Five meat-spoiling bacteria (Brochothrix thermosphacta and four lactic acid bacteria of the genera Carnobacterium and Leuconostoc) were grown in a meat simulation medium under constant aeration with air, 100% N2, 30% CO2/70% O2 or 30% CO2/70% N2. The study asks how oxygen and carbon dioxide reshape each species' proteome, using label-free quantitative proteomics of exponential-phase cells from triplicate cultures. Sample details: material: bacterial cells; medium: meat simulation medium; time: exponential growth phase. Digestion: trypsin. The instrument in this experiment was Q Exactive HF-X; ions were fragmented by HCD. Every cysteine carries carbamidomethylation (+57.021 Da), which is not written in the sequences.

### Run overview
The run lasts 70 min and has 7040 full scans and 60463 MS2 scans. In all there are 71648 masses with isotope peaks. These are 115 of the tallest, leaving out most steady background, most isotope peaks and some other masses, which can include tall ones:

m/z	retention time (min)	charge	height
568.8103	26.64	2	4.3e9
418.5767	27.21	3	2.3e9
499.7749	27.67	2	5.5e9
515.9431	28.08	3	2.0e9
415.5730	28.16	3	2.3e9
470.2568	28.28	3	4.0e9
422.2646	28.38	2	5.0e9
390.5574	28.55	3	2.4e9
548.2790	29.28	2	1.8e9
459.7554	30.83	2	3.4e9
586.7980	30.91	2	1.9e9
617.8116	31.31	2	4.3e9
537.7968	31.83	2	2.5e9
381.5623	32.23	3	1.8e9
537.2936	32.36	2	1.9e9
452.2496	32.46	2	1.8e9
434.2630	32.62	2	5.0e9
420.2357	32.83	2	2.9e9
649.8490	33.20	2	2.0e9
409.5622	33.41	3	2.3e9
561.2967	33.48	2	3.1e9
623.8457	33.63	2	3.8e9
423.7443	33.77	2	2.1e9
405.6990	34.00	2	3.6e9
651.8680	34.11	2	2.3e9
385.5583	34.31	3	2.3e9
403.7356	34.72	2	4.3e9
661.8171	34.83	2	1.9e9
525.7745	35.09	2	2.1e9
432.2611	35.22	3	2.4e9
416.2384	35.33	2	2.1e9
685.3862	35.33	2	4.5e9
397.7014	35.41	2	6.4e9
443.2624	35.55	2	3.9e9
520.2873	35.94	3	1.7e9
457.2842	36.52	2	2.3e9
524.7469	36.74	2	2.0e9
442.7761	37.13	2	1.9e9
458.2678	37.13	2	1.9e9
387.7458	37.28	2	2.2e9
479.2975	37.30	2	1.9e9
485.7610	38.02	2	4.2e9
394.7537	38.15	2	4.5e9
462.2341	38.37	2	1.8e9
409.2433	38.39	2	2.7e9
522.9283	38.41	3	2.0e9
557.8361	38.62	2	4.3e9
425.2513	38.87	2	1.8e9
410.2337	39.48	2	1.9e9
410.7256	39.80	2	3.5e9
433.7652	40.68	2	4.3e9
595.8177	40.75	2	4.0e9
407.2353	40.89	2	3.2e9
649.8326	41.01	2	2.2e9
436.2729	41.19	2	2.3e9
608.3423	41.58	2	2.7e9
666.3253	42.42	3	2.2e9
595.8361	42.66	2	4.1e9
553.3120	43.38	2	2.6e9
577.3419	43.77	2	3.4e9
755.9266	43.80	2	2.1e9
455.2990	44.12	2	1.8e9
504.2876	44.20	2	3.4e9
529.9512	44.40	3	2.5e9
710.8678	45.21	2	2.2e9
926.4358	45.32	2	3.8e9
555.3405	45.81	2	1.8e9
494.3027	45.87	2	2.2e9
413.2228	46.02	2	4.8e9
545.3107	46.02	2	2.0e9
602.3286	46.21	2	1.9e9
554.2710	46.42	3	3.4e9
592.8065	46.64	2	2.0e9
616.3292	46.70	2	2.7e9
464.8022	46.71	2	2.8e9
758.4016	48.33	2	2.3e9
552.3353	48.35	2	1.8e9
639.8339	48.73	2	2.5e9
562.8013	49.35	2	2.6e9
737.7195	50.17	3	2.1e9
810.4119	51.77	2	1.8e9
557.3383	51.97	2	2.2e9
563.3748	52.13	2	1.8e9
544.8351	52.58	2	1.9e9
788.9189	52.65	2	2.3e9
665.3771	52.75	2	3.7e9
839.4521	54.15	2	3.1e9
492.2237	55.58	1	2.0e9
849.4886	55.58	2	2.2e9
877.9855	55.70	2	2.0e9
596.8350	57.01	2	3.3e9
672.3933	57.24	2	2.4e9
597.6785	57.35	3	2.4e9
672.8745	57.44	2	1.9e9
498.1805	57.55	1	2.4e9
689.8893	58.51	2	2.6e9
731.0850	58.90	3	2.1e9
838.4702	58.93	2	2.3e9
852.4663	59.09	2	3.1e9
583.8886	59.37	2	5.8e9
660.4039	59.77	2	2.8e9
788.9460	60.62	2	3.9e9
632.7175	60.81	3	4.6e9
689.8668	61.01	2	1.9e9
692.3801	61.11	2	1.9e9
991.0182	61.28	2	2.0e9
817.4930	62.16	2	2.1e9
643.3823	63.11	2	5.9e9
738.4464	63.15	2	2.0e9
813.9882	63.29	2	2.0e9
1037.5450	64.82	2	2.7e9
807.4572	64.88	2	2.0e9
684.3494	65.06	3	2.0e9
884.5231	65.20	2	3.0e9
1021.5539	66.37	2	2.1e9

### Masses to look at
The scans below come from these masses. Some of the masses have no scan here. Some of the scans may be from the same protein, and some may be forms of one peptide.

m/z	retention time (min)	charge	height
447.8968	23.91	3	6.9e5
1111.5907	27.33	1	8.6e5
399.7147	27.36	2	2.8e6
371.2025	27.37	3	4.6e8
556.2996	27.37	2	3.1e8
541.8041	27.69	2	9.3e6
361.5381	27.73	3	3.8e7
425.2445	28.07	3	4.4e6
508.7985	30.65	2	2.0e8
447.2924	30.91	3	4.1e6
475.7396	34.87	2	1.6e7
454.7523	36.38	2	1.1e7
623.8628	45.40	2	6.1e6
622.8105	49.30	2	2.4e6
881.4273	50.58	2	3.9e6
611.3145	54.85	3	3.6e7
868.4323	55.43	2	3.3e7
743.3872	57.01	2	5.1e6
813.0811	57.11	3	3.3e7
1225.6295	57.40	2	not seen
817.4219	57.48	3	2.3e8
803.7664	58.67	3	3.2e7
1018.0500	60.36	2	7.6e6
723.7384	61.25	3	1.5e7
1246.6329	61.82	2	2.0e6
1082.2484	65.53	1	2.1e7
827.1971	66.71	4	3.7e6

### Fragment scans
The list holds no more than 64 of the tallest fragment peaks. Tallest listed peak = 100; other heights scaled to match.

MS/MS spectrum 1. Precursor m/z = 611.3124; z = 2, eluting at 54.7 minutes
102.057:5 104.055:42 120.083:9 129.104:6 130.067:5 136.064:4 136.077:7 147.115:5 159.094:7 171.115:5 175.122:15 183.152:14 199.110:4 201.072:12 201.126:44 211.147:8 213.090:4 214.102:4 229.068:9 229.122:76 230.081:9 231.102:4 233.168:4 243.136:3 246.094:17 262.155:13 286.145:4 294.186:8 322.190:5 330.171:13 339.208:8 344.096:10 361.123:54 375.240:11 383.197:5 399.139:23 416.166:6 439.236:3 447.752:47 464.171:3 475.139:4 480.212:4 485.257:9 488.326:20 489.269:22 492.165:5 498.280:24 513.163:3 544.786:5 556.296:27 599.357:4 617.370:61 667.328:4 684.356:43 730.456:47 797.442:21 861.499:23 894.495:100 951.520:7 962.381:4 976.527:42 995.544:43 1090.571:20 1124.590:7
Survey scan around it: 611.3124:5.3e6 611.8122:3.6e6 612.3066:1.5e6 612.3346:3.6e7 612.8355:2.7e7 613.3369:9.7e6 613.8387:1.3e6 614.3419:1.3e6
Fragment annotation:
102.057,E immonium
104.055,M immonium
175.122,y_1
229.068,b_2-NH3
246.094,b_2
262.155,y_2
344.096,b_3-NH3
361.123,b_3
375.240,y_3
464.171,a_4
475.139,b_4-NH3
488.326,y_4
492.165,b_4
599.357,y_5-H2O
617.370,y_5
730.456,y_6
861.499,y_7
976.527,y_8
1090.571,y_9
Best hit: MNDMIELISR (firm, 99%)
From: Segregation and condensation protein A (scpA, A0A1D2KAI0)

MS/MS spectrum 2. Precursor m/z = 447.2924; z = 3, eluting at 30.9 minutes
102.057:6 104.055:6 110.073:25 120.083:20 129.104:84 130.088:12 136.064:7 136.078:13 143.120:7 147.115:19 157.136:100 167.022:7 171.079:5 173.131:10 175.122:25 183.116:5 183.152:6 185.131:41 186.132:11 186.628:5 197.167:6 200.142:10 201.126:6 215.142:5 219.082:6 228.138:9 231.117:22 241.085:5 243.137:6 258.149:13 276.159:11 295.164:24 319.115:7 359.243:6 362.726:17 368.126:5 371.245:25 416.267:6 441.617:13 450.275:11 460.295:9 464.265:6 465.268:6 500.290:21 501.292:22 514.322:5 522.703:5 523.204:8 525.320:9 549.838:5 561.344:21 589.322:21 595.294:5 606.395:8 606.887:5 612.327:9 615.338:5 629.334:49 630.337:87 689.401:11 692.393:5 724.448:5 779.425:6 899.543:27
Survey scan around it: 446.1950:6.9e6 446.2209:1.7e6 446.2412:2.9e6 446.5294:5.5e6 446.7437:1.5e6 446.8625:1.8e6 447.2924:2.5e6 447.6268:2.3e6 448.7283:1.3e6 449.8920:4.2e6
Fragment annotation:
175.122,y_1
359.243,y_3
441.617,p-NH3^3
450.275,y_8^2
460.295,y_4
514.322,y_9^2
549.838,y_10^2
561.344,y_5
606.395,y_11^2
689.401,y_6
899.543,y_8
Best hit: KLAKPLQTTIAR (good, 90%)
From: Segregation and condensation protein A (scpA, A0A1D2KAI0)

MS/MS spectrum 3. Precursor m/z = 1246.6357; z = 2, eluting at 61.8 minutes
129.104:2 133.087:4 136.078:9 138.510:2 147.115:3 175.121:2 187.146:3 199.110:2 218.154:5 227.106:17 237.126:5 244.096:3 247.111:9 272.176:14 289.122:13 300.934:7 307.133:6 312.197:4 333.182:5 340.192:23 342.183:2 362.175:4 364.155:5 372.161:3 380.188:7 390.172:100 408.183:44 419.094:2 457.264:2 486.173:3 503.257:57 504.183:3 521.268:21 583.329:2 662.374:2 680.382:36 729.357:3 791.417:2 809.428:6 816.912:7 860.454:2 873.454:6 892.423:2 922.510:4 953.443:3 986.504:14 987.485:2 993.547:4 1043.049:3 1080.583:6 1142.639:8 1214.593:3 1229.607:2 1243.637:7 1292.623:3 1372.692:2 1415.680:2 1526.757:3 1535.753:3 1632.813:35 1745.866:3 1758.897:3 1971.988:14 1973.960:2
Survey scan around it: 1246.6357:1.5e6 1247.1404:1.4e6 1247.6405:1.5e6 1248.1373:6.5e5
Fragment annotation:
129.104,y_1-H2O
136.078,Y immonium
147.115,y_1
199.110,int PE-CO
218.154,y_2
227.106,int PE
289.122,b_2-H2O
307.133,b_2
312.197,int TLP
333.182,y_3
340.192,int LPE
380.188,a_3
390.172,b_3-H2O
408.183,b_3
503.257,b_4-H2O
521.268,b_4
583.329,y_5
662.374,y_6-H2O
680.382,y_6
729.357,b_6-H2O
791.417,y_7-H2O
809.428,y_7
816.912,y_14^2
860.454,b_7
873.454,y_15^2
922.510,y_8
986.504,y_17^2
993.547,y_9
1043.049,y_18^2
1080.583,y_10
1372.692,y_12
1535.753,y_13
1632.813,y_14
1971.988,y_17
Best hit: [+42.0106]-TYTLPELPYEYSALEPHIDAK (firm, 99%)
From: Superoxide dismutase (CNY62_09125, A0A291KH79)

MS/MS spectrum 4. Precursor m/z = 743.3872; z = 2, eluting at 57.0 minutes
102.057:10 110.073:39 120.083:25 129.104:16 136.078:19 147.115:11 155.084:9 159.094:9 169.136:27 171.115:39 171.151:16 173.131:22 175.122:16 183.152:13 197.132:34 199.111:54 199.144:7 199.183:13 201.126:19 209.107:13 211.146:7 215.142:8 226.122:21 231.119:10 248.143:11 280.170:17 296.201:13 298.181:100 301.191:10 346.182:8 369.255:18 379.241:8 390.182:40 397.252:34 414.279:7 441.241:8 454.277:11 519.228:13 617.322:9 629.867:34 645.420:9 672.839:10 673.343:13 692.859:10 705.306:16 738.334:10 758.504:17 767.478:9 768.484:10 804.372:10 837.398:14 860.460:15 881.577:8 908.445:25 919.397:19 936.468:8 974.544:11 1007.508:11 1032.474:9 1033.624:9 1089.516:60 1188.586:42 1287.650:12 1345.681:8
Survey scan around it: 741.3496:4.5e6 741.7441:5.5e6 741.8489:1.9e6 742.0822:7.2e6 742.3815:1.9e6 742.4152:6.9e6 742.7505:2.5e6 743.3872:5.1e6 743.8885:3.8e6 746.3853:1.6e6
Fragment annotation:
102.057,E immonium
110.073,H immonium
136.078,Y immonium
159.094,W immonium
169.136,int PV-CO
171.115,a_2
197.132,int PV
199.111,b_2
209.107,int HA
280.170,b_3-H2O
296.201,int PVV
298.181,b_3
369.255,a_4
379.241,b_4-H2O
390.182,y_3
397.252,b_4
454.277,b_5
519.228,y_4
617.322,b_11^2
692.859,y_12^2
705.306,y_5
804.372,y_6
919.397,y_7
1089.516,y_9
1188.586,y_10
1287.650,y_11
Best hit: TPVVGIDVWEHAY (firm, 99%)
From: Superoxide dismutase (CNY62_09125, A0A291KH79)

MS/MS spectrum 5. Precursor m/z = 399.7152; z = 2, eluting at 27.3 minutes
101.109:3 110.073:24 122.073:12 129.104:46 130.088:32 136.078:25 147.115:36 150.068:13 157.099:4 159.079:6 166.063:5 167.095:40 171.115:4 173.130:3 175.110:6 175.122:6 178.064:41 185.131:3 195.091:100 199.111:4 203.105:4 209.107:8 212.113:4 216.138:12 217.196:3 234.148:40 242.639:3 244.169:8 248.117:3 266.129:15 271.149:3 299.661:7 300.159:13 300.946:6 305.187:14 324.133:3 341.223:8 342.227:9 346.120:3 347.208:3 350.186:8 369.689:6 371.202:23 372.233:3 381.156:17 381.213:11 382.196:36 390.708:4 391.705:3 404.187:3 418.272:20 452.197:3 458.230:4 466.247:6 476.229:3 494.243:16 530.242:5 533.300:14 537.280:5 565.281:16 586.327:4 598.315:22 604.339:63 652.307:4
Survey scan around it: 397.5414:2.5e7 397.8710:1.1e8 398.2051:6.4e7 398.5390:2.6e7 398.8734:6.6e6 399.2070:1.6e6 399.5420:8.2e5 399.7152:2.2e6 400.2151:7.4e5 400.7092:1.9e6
Fragment annotation:
101.109,K immonium
110.073,H immonium
129.104,y_1-H2O
130.088,y_1-NH3
147.115,y_1
159.079,int AS
167.095,a_2
185.131,int LA
195.091,b_2
209.107,int HA
216.138,y_2-H2O
234.148,y_2
248.117,b_3-H2O
266.129,b_3
300.159,int ADL
305.187,y_3
324.133,int HAD
371.202,y_7^2
381.156,b_4
390.708,p-H2O^2
418.272,y_4
466.247,a_5
476.229,b_5-H2O
494.243,b_5
533.300,y_5
565.281,b_6
586.327,y_6-H2O
604.339,y_6
Best hit: GHADLASK (firm, 99%)
From: Superoxide dismutase (CNY62_09125, A0A291KH79)

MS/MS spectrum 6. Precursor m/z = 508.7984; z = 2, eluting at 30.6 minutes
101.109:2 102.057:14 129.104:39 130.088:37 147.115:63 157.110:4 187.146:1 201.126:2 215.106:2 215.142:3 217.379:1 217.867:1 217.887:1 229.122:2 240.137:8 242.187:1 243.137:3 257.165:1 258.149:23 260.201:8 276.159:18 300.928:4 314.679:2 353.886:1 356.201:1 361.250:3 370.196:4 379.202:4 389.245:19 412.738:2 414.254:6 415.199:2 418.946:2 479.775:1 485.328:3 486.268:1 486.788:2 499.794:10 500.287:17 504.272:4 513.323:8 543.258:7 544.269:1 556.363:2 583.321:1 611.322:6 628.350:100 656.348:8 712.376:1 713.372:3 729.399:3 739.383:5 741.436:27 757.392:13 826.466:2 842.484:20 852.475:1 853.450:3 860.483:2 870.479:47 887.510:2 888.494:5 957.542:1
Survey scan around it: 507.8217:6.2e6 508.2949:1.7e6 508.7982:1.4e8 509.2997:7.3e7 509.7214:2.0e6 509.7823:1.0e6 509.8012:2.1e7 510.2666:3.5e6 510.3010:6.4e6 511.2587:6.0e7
Fragment annotation:
101.109,K immonium
102.057,E immonium
129.104,y_1-H2O
130.088,y_1-NH3
147.115,y_1
201.126,int TV
215.106,int VD
215.142,int IE-CO
229.122,int DI
243.137,int IE
257.165,b_5^2
258.149,y_2-H2O
276.159,y_2
314.679,b_6^2
389.245,y_3
414.254,b_4
485.328,a_5
486.268,y_4-H2O
499.794,p-H2O^2
500.287,p-NH3^2
504.272,y_4
513.323,b_5
611.322,b_6-NH3
628.350,b_6
741.436,b_7
842.484,a_8
852.475,b_8-H2O
853.450,b_8-NH3
860.483,y_8
870.479,b_8
Best hit: RGTVVDIEK (firm, 98%)
From: Cell division protein FtsA (ftsA, A0A1D2LTL3)

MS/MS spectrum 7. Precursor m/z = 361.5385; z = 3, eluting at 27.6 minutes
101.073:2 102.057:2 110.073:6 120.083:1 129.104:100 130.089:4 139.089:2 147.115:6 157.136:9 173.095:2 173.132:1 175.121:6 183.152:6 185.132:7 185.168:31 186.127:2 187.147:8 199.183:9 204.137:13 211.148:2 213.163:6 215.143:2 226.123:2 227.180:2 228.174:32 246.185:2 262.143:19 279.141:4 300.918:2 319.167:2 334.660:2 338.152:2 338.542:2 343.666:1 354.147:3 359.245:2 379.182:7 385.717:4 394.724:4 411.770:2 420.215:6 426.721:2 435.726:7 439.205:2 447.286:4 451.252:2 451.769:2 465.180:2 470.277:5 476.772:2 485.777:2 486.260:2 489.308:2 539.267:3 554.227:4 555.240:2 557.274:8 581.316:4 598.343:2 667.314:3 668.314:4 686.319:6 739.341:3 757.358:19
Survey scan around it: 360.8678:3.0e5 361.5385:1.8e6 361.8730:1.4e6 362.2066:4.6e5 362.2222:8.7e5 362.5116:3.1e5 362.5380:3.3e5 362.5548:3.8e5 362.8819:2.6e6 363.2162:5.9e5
Fragment annotation:
102.057,E immonium
110.073,H immonium
129.104,y_1-H2O
130.089,y_1-NH3
147.115,y_1
185.168,a_2
186.127,y_2-H2O
204.137,y_2
213.163,b_2
279.141,y_5^2
319.167,y_3
334.660,y_6-H2O^2
338.152,int AEH
343.666,y_6^2
354.147,int HTD
379.182,y_7^2
420.215,y_4
426.721,y_8-H2O^2
435.726,y_8^2
539.267,y_5-H2O
557.274,y_5
668.314,y_6-H2O
686.319,y_6
739.341,y_7-H2O
757.358,y_7
Best hit: VIIAEHTDGK (firm, 99%)
From: Cell division protein FtsA (ftsA, A0A1D2LTL3)

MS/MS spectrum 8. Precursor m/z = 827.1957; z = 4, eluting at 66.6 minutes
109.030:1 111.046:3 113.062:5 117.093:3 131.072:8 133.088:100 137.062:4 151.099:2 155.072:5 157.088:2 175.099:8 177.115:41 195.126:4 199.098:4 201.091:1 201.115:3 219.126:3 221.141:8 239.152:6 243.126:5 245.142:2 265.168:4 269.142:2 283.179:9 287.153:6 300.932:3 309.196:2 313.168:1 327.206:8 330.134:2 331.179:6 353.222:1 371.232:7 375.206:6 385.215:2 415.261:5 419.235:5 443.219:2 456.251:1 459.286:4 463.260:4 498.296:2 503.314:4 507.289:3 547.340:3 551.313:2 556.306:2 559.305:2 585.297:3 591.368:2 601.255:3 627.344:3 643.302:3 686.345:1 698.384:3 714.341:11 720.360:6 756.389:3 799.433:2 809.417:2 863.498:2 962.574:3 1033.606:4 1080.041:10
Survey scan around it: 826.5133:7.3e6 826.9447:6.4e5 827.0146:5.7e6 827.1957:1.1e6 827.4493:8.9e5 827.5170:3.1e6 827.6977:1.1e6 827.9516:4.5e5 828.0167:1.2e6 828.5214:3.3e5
Fragment annotation:
559.305,y_5
720.360,y_19^3
863.498,b_8
962.574,b_9
1033.606,b_10
1080.041,y_19^2
Best hit: APLPLIEEVALPETEEERVSMADLLGAFHK as its M+1 isotope (tentative, 40%)
From: Segregation and condensation protein A (scpA, A0A1D2KAI0), if the peptide is right

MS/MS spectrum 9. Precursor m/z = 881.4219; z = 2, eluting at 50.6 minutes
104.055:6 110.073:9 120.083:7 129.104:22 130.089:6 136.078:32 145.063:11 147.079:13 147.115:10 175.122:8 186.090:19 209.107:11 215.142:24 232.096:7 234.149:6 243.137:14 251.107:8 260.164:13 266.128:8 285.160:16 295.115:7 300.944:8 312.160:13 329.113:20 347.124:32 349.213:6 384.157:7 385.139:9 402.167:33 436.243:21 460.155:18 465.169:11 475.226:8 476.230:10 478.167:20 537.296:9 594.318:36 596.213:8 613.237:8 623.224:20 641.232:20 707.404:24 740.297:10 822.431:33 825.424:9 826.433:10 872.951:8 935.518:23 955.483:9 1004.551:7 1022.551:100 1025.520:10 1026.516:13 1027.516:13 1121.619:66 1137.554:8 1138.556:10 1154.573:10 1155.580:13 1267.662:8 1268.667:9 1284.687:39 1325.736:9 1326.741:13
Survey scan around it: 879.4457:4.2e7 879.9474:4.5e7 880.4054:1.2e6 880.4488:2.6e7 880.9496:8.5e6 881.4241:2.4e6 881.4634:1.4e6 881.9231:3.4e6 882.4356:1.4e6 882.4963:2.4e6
Fragment annotation:
104.055,M immonium
129.104,y_1-H2O
130.089,y_1-NH3
136.078,Y immonium
145.063,b_2
147.115,y_1
232.096,b_3
295.115,int MY
329.113,b_4-H2O
347.124,b_4
349.213,y_3
436.243,y_4
460.155,b_5-H2O
478.167,b_5
537.296,y_5
594.318,y_6
613.237,a_6
623.224,b_6-H2O
641.232,b_6
707.404,y_7
740.297,b_7
822.431,y_8
935.518,y_9
1022.551,y_10
1121.619,y_11
1267.662,y_12-NH3
1268.667,y_12-NH3 isotope
1284.687,y_12
Best hit: SGSDMYVSLDIGTSTTK (good, 90%)
From: Cell division protein FtsA (ftsA, A0A1D2LTL3)

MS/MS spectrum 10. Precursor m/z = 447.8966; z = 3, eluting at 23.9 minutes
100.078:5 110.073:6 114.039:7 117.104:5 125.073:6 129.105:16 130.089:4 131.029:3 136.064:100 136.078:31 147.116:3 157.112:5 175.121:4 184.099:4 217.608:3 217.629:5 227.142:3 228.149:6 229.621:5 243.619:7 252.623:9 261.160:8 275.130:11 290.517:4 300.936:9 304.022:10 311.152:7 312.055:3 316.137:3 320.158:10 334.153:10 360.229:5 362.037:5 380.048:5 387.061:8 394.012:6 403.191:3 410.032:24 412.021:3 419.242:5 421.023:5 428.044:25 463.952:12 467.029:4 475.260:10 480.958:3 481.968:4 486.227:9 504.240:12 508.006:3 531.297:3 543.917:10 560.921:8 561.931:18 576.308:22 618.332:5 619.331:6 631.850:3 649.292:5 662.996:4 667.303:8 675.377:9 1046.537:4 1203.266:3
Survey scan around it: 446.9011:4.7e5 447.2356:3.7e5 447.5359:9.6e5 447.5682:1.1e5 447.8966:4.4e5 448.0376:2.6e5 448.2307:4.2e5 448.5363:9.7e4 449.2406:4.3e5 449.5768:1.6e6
Fragment annotation:
110.073,H immonium
129.105,y_1-H2O
130.089,y_1-NH3
136.078,Y immonium
147.116,y_1
229.621,y_4-NH3^2
243.619,b_4-H2O^2
252.623,b_4^2
261.160,y_2
275.130,b_2
334.153,b_5^2
360.229,y_3
403.191,b_3
475.260,y_4
486.227,b_4-H2O
504.240,b_4
576.308,y_5
649.292,b_5-H2O
667.303,b_5
675.377,y_6
Best hit: HHQTYVTN[+0.9840]VNK (firm, 99%)
From: Superoxide dismutase (CNY62_09125, A0A291KH79)

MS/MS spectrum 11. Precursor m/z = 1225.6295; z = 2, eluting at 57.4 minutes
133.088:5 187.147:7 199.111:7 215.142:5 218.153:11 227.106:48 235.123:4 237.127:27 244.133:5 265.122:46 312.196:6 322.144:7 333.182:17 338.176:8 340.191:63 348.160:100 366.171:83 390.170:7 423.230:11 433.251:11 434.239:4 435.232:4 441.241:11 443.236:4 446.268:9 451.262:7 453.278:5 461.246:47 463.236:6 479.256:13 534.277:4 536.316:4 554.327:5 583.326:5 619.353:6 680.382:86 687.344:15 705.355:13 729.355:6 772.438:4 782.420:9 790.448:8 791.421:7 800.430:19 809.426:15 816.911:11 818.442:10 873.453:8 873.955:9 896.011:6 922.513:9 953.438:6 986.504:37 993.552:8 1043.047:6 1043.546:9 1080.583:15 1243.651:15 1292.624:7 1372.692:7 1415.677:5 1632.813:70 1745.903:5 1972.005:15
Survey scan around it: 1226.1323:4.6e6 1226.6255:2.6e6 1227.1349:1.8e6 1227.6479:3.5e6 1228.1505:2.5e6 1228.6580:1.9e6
Relative to scan 3, this peptide measures about 42.01 Da lighter. Shared peaks include scan 3's y_10, y_12, y_14, y_14^2, y_15^2, y_17, y_17^2 and y_18^2. Shifted by that mass: that scan's b_2 to 265.122, b_3 to 366.171, b_4 to 479.256, b_7 to 818.442.
Fragment annotation:
187.147,int TL-CO
199.111,int PE-CO
215.142,int TL
218.153,y_2
227.106,int PE
235.123,int PH
237.127,a_2
265.122,b_2
312.196,int TLP
322.144,int YSA
333.182,y_3
338.176,a_3
340.191,int LPE
348.160,b_3-H2O
366.171,b_3
390.170,int PYE
435.232,int YSAL
441.241,int TLPE
446.268,y_4
451.262,a_4
453.278,int LPEL
461.246,b_4-H2O
463.236,int PHID
479.256,b_4
534.277,int PHIDA
583.326,y_5
680.382,y_6
687.344,b_6-H2O
705.355,b_6
729.355,int PELPYE
790.448,a_7
791.421,y_7-H2O
800.430,b_7-H2O
809.426,y_7
816.911,y_14^2
818.442,b_7
873.453,y_15^2
873.955,y_15^2 isotope
922.513,y_8
986.504,y_17^2
993.552,y_9
1043.047,y_18^2
1043.546,y_18^2 isotope
1080.583,y_10
1243.651,y_11
1372.692,y_12
1632.813,y_14
1745.903,y_15
1972.005,y_17
Best hit: TYTLPELPYEYSALEPHIDAK (firm, 99%)
From: Superoxide dismutase (CNY62_09125, A0A291KH79)

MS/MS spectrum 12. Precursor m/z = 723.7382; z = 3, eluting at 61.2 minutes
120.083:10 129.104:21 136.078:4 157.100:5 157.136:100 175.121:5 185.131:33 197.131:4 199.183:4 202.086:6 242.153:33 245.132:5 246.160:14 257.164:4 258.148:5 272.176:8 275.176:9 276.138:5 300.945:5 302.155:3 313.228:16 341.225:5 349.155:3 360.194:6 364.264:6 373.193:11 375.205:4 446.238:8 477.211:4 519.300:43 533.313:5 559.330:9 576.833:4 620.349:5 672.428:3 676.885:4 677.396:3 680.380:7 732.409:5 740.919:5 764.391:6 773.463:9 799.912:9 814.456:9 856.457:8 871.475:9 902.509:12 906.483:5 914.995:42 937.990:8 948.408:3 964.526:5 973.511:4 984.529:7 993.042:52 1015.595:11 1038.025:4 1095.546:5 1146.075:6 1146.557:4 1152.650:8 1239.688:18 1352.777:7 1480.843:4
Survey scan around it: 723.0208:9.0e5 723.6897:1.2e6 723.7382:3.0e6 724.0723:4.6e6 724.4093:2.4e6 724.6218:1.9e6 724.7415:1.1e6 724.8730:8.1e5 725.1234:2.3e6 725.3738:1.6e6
Fragment annotation:
120.083,F immonium
129.104,int GV-CO
157.100,int GV
157.136,a_2
175.121,y_1
185.131,b_2
202.086,int SN
242.153,b_3
246.160,y_2
276.138,int FQ
313.228,a_4
341.225,b_4
349.155,int SNF
375.205,y_3
446.238,y_4
559.330,y_5
576.833,y_10^2
620.349,y_11^2
676.885,y_12^2
732.409,y_13-NH3^2
740.919,y_13^2
773.463,y_7
814.456,y_14^2
871.475,y_15^2
902.509,y_8
906.483,y_16-NH3^2
914.995,y_16^2
964.526,y_17^2
984.529,y_18-NH3^2
993.042,y_18^2
1015.595,y_9
1152.650,y_10
1239.688,y_11
1352.777,y_12
1480.843,y_13
Best hit: AIGVSNFQISHLETLLAEAR (firm, 99%)
From: Aldo/keto reductase (pgoN, A0A1D2LJN4)

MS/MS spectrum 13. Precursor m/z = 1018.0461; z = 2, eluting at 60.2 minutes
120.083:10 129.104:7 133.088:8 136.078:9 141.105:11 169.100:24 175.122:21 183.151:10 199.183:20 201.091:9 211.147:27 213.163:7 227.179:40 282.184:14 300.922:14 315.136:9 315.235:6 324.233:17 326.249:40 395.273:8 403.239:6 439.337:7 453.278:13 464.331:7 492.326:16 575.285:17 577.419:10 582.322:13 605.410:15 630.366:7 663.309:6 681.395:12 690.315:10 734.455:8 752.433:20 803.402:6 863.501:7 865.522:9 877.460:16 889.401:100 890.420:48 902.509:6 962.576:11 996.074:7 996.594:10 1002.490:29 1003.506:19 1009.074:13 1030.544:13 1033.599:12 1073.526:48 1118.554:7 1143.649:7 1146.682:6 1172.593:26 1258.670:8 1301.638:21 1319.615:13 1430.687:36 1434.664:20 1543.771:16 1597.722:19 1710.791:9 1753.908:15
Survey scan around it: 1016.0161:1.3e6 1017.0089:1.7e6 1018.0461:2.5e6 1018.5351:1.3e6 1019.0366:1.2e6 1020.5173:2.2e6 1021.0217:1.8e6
Fragment annotation:
141.105,a_2
169.100,b_2
175.122,y_1
183.151,int PL-CO
199.183,int LI-CO
211.147,int PL
227.179,int LI
282.184,b_3
324.233,int LPL
453.278,int PLIE
464.331,a_5
492.326,b_5
577.419,a_6
582.322,int PLIEE
605.410,b_6
663.309,y_5
681.395,int PLIEEV
734.455,b_7
863.501,b_8
877.460,y_15^2
889.401,y_7
962.576,b_9
1002.490,y_8
1033.599,b_10
1073.526,y_9
1146.682,b_11
1172.593,y_10
1301.638,y_11
1430.687,y_12
1543.771,y_13
1753.908,y_15
Best hit: APLPLIEEVALPETEEER (firm, 99%)
From: Segregation and condensation protein A (scpA, A0A1D2KAI0)

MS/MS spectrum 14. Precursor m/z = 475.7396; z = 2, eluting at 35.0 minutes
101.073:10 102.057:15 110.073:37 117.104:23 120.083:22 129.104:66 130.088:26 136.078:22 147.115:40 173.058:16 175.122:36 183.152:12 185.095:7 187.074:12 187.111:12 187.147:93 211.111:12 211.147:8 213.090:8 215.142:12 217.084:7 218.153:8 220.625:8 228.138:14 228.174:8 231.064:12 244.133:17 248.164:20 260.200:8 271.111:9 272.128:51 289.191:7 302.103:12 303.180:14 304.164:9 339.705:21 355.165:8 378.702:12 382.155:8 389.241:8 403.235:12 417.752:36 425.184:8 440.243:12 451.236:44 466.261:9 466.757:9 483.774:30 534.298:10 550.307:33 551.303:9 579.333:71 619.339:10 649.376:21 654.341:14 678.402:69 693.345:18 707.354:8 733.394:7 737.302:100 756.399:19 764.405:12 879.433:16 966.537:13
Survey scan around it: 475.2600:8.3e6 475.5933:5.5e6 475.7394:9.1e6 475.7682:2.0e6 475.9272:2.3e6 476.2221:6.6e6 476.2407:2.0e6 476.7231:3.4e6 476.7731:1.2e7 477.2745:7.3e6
Fragment annotation:
120.083,F immonium
129.104,y_1-H2O
130.088,y_1-NH3
147.115,y_1
187.074,b_2
218.153,y_2
289.191,y_3
302.103,b_3
403.235,y_4
550.307,y_5
649.376,y_6
764.405,y_7
879.433,y_8
Best hit: AN[+0.9840]DVFNAAK (firm, 99%)
From: Superoxide dismutase (CNY62_09125, A0A291KH79)

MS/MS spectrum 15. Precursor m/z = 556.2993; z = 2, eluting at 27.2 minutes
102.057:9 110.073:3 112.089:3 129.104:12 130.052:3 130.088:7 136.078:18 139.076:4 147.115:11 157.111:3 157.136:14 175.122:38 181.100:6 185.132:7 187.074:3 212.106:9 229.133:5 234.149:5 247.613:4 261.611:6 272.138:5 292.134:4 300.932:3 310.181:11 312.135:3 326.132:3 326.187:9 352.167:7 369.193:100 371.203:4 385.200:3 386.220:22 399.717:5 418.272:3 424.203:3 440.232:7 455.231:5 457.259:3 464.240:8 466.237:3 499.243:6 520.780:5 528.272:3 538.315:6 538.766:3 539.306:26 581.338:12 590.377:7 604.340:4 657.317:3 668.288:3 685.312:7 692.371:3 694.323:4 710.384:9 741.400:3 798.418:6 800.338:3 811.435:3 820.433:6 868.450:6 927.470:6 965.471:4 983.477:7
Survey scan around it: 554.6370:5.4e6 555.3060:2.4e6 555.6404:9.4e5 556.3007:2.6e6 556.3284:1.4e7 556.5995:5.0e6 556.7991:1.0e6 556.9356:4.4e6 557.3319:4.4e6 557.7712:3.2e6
Against scan 5, the neutral mass is about 313.17 Da heavier. The two peak together, so the shorter may have broken off the longer in the ion source. The peaks in common include scan 5's y_1, y_2, y_4, y_6 and y_7^2. Shifted by that mass: that scan's b_4 to 694.323 (b_7 here).
Fragment annotation:
102.057,E immonium
110.073,H immonium
129.104,y_1-H2O
130.088,y_1-NH3
147.115,y_1
157.136,a_2
185.132,b_2
234.149,y_2
371.203,y_7^2
399.717,y_8^2
418.272,y_4
455.231,y_9-H2O^2
464.240,y_9^2
520.780,y_10^2
604.340,y_6
694.323,b_7
741.400,y_7
798.418,y_8
927.470,y_9
965.471,b_10
Best hit: ALEGHADLASK (firm, 99%)
From: Superoxide dismutase (CNY62_09125, A0A291KH79)
Probably mixed in: GRGNNGEDGTEGTIYK/3 at m/z 556.60, with y_2 310.181, b_4 385.200, b_5 499.243, y_5 581.338, b_7 685.312, y_6 710.384, b_8 800.338, y_7 811.435, y_8 868.450, y_9 983.477

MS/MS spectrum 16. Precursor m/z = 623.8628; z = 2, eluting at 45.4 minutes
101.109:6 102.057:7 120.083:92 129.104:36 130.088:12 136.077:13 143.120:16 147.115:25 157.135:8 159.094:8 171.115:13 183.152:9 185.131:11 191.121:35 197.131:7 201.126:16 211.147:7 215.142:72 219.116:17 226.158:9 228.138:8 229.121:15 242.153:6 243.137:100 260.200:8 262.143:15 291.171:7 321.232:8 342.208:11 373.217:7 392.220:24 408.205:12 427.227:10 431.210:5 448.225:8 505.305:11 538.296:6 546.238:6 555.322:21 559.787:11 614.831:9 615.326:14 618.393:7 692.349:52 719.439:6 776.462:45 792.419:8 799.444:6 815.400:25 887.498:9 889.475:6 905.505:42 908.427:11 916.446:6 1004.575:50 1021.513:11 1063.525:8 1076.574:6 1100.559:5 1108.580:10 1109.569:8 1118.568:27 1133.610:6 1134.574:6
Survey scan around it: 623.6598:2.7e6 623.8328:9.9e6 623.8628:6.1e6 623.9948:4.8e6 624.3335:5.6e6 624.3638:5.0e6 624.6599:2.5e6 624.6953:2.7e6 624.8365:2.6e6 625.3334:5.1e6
Fragment annotation:
101.109,K immonium
102.057,E immonium
129.104,y_1-H2O
130.088,y_1-NH3
147.115,y_1
201.126,int EV-CO
215.142,a_2
229.121,int EV
243.137,b_2
291.171,y_3
342.208,b_3
392.220,y_4
505.305,y_5
618.393,y_6
719.439,y_7
776.462,y_8
887.498,y_9-H2O
905.505,y_9
1004.575,y_10
Best hit: LEVEGTLITGSK (good, 90%)
From: Cell division protein FtsA (ftsA, A0A1D2LTL3)
Probably mixed in: KPLTDPFWDK/2 at m/z 623.83, with b_2 226.158, y_2 262.143, y_3 448.225, b_5 555.322, y_5 692.349, b_7 799.444, y_7 908.427, y_8 1021.513, b_9 1100.559, y_9 1118.568

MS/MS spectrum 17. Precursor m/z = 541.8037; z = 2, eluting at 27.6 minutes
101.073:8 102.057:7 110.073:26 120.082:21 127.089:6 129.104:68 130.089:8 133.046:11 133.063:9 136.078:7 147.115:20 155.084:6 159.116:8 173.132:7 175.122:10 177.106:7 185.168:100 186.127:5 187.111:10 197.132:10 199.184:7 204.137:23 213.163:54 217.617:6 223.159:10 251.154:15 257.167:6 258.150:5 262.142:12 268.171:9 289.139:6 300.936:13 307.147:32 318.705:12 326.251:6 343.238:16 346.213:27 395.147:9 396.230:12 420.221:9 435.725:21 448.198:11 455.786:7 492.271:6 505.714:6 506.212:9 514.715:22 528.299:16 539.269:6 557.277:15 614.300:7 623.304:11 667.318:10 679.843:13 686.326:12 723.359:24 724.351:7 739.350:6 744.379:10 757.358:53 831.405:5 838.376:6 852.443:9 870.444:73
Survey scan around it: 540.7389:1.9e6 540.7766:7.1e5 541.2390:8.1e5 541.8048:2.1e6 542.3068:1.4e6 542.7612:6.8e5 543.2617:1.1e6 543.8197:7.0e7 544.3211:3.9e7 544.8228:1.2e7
Same neutral mass as scan 7, in a different charge state and at about the same time. The peaks in common include scan 7's b_2, y_1, y_2, y_5, y_6, y_7 and y_8^2.
Fragment annotation:
102.057,E immonium
110.073,H immonium
129.104,y_1-H2O
130.089,y_1-NH3
147.115,y_1
185.168,a_2
186.127,y_2-H2O
187.111,y_2-NH3
204.137,y_2
213.163,b_2
326.251,b_3
435.725,y_8^2
492.271,y_9^2
539.269,y_5-H2O
557.277,y_5
686.326,y_6
739.350,y_7-H2O
757.358,y_7
870.444,y_8
Best hit: VIIAEHTDGK (firm, 99%)
From: Cell division protein FtsA (ftsA, A0A1D2LTL3)

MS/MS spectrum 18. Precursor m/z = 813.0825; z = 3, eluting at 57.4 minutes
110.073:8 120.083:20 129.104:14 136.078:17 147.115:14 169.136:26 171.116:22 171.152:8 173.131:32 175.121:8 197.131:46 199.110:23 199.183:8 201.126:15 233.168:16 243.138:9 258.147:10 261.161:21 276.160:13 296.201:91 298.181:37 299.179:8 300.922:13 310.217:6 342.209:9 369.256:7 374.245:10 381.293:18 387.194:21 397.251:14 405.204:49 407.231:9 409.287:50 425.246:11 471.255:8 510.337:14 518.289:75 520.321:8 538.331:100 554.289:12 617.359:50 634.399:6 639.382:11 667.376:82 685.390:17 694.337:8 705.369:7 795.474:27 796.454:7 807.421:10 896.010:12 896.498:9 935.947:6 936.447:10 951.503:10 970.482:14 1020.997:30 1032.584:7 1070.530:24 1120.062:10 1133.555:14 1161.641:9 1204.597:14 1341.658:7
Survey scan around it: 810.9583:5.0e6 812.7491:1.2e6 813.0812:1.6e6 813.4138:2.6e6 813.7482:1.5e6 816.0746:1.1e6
Compared with scan 4, the neutral mass is about 951.47 Da heavier. Recurring here: that scan's b_2, b_3 and b_4. Moved by the same mass: that scan's y_3 to 1341.658 (y_10 here).
Fragment annotation:
110.073,H immonium
136.078,Y immonium
171.116,a_2
175.121,y_1
199.110,b_2
296.201,int PVV
298.181,b_3
369.256,a_4
397.251,b_4
694.337,y_5
807.421,y_6
935.947,y_14^2
936.447,y_14^2 isotope
970.482,y_7
1020.997,y_16^2
1070.530,y_17^2
1120.062,y_18^2
1133.555,y_8
1204.597,y_9
1341.658,y_10
Best hit: TPVVGIDVWEHAYYLNYQNR (firm, 99%)
From: Superoxide dismutase (CNY62_09125, A0A291KH79)

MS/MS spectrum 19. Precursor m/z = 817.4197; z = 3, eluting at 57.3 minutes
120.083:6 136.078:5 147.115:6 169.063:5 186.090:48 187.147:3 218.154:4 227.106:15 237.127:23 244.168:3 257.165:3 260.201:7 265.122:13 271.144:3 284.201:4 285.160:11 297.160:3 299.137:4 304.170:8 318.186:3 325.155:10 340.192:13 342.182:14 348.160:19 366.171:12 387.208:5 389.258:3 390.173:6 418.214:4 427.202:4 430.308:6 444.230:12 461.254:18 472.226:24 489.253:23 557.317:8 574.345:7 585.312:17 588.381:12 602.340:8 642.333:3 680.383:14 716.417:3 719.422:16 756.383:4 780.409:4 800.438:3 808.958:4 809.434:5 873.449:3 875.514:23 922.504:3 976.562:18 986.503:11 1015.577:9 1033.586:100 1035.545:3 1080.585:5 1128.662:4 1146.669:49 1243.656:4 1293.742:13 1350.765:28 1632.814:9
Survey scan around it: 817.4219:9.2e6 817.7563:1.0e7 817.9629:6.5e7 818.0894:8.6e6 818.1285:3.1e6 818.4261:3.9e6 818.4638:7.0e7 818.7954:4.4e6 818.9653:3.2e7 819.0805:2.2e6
The same neutral mass as scan 11, in a different charge state and at about the same time. Shared peaks include that scan's y_6, y_7, y_8, y_10, y_11, y_14, y_15^2 and y_17^2.
Fragment annotation:
136.078,Y immonium
147.115,y_1
218.154,y_2
237.127,a_2
265.122,b_2
348.160,b_3-H2O
366.171,b_3
680.383,y_6
800.438,b_7-H2O
809.434,y_7
873.449,y_15^2
922.504,y_8
986.503,y_17^2
1080.585,y_10
1243.656,y_11
1632.814,y_14
Best hit: TYTLPELPYEYSALEPHIDAK (firm, 99%)
From: Superoxide dismutase (CNY62_09125, A0A291KH79)

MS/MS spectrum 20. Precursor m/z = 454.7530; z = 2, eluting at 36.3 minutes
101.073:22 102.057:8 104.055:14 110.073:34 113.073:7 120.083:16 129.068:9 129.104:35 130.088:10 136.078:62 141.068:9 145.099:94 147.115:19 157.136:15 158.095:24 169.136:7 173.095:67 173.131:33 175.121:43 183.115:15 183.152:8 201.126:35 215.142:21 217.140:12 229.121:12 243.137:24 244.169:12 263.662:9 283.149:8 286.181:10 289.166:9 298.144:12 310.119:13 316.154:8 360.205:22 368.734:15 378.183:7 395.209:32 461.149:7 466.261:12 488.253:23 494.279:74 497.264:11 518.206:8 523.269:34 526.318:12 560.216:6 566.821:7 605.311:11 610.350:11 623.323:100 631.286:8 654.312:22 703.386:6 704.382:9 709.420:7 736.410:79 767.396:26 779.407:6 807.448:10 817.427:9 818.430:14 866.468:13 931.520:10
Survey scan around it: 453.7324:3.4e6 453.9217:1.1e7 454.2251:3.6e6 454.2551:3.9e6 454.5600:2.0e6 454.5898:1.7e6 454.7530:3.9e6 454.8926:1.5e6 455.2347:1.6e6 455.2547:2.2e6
Fragment annotation:
102.057,E immonium
136.078,Y immonium
145.099,a_2
158.095,y_1-NH3
173.095,b_2
175.121,y_1
215.142,int IE-CO
243.137,int IE
286.181,b_3
378.183,y_3-NH3
395.209,y_3
494.279,y_4
605.311,y_5-H2O
623.323,y_5
736.410,y_6
807.448,y_7
Best hit: TAIEVGYR (firm, 99%)
From: Aldo/keto reductase (pgoN, A0A1D2LJN4)
Probably mixed in: IDSILNSKPTDR/3 at m/z 453.59, with b_2 229.121, b_3 316.154, y_4 488.253, y_6 703.386, y_7 817.427

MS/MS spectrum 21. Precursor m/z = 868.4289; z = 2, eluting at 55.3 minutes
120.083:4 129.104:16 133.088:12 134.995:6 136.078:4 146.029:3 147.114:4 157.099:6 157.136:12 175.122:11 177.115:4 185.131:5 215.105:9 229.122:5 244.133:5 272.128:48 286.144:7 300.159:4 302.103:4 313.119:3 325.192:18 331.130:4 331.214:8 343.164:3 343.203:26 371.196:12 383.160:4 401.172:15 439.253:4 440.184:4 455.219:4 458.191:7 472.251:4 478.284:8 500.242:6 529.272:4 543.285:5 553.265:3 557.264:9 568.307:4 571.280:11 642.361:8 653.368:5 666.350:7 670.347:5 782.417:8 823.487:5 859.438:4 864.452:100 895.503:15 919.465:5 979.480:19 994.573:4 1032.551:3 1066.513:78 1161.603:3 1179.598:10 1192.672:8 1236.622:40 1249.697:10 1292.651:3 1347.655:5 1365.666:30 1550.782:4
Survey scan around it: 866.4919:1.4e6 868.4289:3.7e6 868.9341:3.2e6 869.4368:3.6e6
Fragment annotation:
120.083,F immonium
129.104,int GV-CO
157.099,int GV
175.122,y_1
215.105,b_2
229.122,int VE
244.133,a_3
272.128,b_3
286.144,int GVE
300.159,int EGI
331.214,y_3
343.164,int GVEG
343.203,a_4
371.196,b_4
401.172,int DGVE
478.284,y_4
500.242,b_5
529.272,a_6
557.264,b_6
666.350,y_6
670.347,b_7
864.452,y_8
979.480,y_9
1066.513,y_10
1179.598,y_11
1236.622,y_12
1347.655,y_13-H2O
1365.666,y_13
Best hit: VDGVEGISDPTGMFGVR (firm, 99%)
From: Cell division protein FtsA (ftsA, A0A1D2LTL3)

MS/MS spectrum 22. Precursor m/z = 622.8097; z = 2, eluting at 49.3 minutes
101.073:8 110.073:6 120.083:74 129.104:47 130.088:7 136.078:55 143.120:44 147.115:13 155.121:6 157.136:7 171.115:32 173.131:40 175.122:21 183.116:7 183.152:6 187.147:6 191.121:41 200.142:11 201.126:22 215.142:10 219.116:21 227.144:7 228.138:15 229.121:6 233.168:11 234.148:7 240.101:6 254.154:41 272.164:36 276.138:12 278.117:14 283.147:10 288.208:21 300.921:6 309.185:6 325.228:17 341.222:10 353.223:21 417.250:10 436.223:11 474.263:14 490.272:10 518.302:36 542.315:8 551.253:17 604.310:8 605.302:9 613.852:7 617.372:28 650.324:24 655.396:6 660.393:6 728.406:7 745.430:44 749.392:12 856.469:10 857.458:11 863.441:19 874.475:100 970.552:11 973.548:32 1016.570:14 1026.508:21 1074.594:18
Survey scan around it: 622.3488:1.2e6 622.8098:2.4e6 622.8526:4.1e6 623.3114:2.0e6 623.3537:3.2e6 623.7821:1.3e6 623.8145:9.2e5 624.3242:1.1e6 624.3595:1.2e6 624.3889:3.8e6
Fragment annotation:
120.083,F immonium
129.104,y_1-H2O
130.088,y_1-NH3
136.078,Y immonium
147.115,y_1
191.121,a_2
219.116,b_2
234.148,y_2
436.223,y_3
551.253,y_4
650.324,y_5
749.392,y_6
863.441,y_7
1026.508,y_8
Best hit: AFYNVVDW[+15.9949]SK (good, 90%)
From: Superoxide dismutase (CNY62_09125, A0A291KH79)

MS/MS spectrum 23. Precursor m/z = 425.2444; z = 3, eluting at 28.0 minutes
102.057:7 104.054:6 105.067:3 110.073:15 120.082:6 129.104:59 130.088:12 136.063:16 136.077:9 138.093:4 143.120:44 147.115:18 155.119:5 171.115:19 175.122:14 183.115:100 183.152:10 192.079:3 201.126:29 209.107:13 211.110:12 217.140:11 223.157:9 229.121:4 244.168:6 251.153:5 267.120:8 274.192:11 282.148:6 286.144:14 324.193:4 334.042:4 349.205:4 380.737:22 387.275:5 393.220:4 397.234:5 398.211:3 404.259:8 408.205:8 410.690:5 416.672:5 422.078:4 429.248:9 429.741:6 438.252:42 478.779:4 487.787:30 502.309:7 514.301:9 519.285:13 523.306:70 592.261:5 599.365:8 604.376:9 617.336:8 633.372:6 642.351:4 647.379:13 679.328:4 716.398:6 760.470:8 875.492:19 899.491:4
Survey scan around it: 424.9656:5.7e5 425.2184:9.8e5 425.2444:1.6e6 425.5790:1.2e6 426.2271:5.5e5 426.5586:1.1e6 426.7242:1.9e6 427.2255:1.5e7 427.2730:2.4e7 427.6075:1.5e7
Fragment annotation:
102.057,a_1
129.104,y_1-H2O
130.088,y_1-NH3
147.115,y_1
201.126,a_2
211.110,b_2-H2O
229.121,b_2
282.148,b_3-H2O
286.144,int AVD
324.193,y_5^2
349.205,y_9^3
380.737,y_6^2
404.259,y_3
429.248,y_7-H2O^2
429.741,y_7-NH3^2
438.252,y_7^2
478.779,y_8-H2O^2
487.787,y_8^2
514.301,y_9-H2O^2
519.285,y_4
523.306,y_9^2
647.379,y_5
760.470,y_6
875.492,y_7
Best hit: EVAVDLKDKEK (firm, 99%)
From: Segregation and condensation protein A (scpA, A0A1D2KAI0)

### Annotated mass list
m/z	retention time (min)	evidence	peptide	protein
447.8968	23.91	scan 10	HHQTYVTN[+0.9840]VNK	Superoxide dismutase (A0A291KH79)
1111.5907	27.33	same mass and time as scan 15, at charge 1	ALEGHADLASK	Superoxide dismutase (A0A291KH79)
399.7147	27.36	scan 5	GHADLASK	Superoxide dismutase (A0A291KH79)
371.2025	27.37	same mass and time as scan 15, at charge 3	ALEGHADLASK	Superoxide dismutase (A0A291KH79)
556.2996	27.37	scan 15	ALEGHADLASK	Superoxide dismutase (A0A291KH79)
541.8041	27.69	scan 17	VIIAEHTDGK	ftsA
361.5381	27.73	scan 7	VIIAEHTDGK	ftsA
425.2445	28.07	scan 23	EVAVDLKDKEK	scpA
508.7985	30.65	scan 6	RGTVVDIEK	ftsA
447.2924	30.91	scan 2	KLAKPLQTTIAR	scpA
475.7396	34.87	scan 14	AN[+0.9840]DVFNAAK	Superoxide dismutase (A0A291KH79)
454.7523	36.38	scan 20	TAIEVGYR	pgoN
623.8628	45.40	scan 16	LEVEGTLITGSK	ftsA
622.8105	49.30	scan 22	AFYNVVDW[+15.9949]SK	Superoxide dismutase (A0A291KH79)
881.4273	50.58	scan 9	SGSDMYVSLDIGTSTTK	ftsA
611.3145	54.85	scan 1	MNDMIELISR	scpA
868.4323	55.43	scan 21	VDGVEGISDPTGMFGVR	ftsA
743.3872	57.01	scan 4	TPVVGIDVWEHAY	Superoxide dismutase (A0A291KH79)
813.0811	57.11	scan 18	TPVVGIDVWEHAYYLNYQNR	Superoxide dismutase (A0A291KH79)
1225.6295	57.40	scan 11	TYTLPELPYEYSALEPHIDAK	Superoxide dismutase (A0A291KH79)
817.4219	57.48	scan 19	TYTLPELPYEYSALEPHIDAK	Superoxide dismutase (A0A291KH79)
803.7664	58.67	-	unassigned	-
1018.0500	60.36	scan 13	APLPLIEEVALPETEEER	scpA
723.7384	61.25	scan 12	AIGVSNFQISHLETLLAEAR	pgoN
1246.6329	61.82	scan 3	[+42.0106]-TYTLPELPYEYSALEPHIDAK	Superoxide dismutase (A0A291KH79)
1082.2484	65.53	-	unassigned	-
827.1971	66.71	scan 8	APLPLIEEVALPETEEERVSMADLLGAFHK as its M+1 isotope (only a guess)	scpA, if the peptide is right

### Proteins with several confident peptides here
- Scans 1, 2, 13 and 23: 4 peptides of Segregation and condensation protein A (scpA, A0A1D2KAI0). These scans cover residues 110-120, 129-146, 164-175 and 184-193 of its 247 residues. Scan 8 may belong here too.
- Scans 3, 4, 5, 10, 11, 14, 15, 18, 19 and 22: 8 peptides of Superoxide dismutase (CNY62_09125, A0A291KH79). These scans cover residues 3-23, 32-53, 159-178 and 185-203 of its 203 residues.
- Scans 6, 7, 9, 16, 17 and 21: 5 peptides of Cell division protein FtsA (ftsA, A0A1D2LTL3). These scans cover residues 2-28, 44-52 and 135-163 of its 419 residues.
- Scans 12 and 20: 2 peptides of Aldo/keto reductase (pgoN, A0A1D2LJN4). These scans cover residues 39-46 and 141-160 of its 281 residues.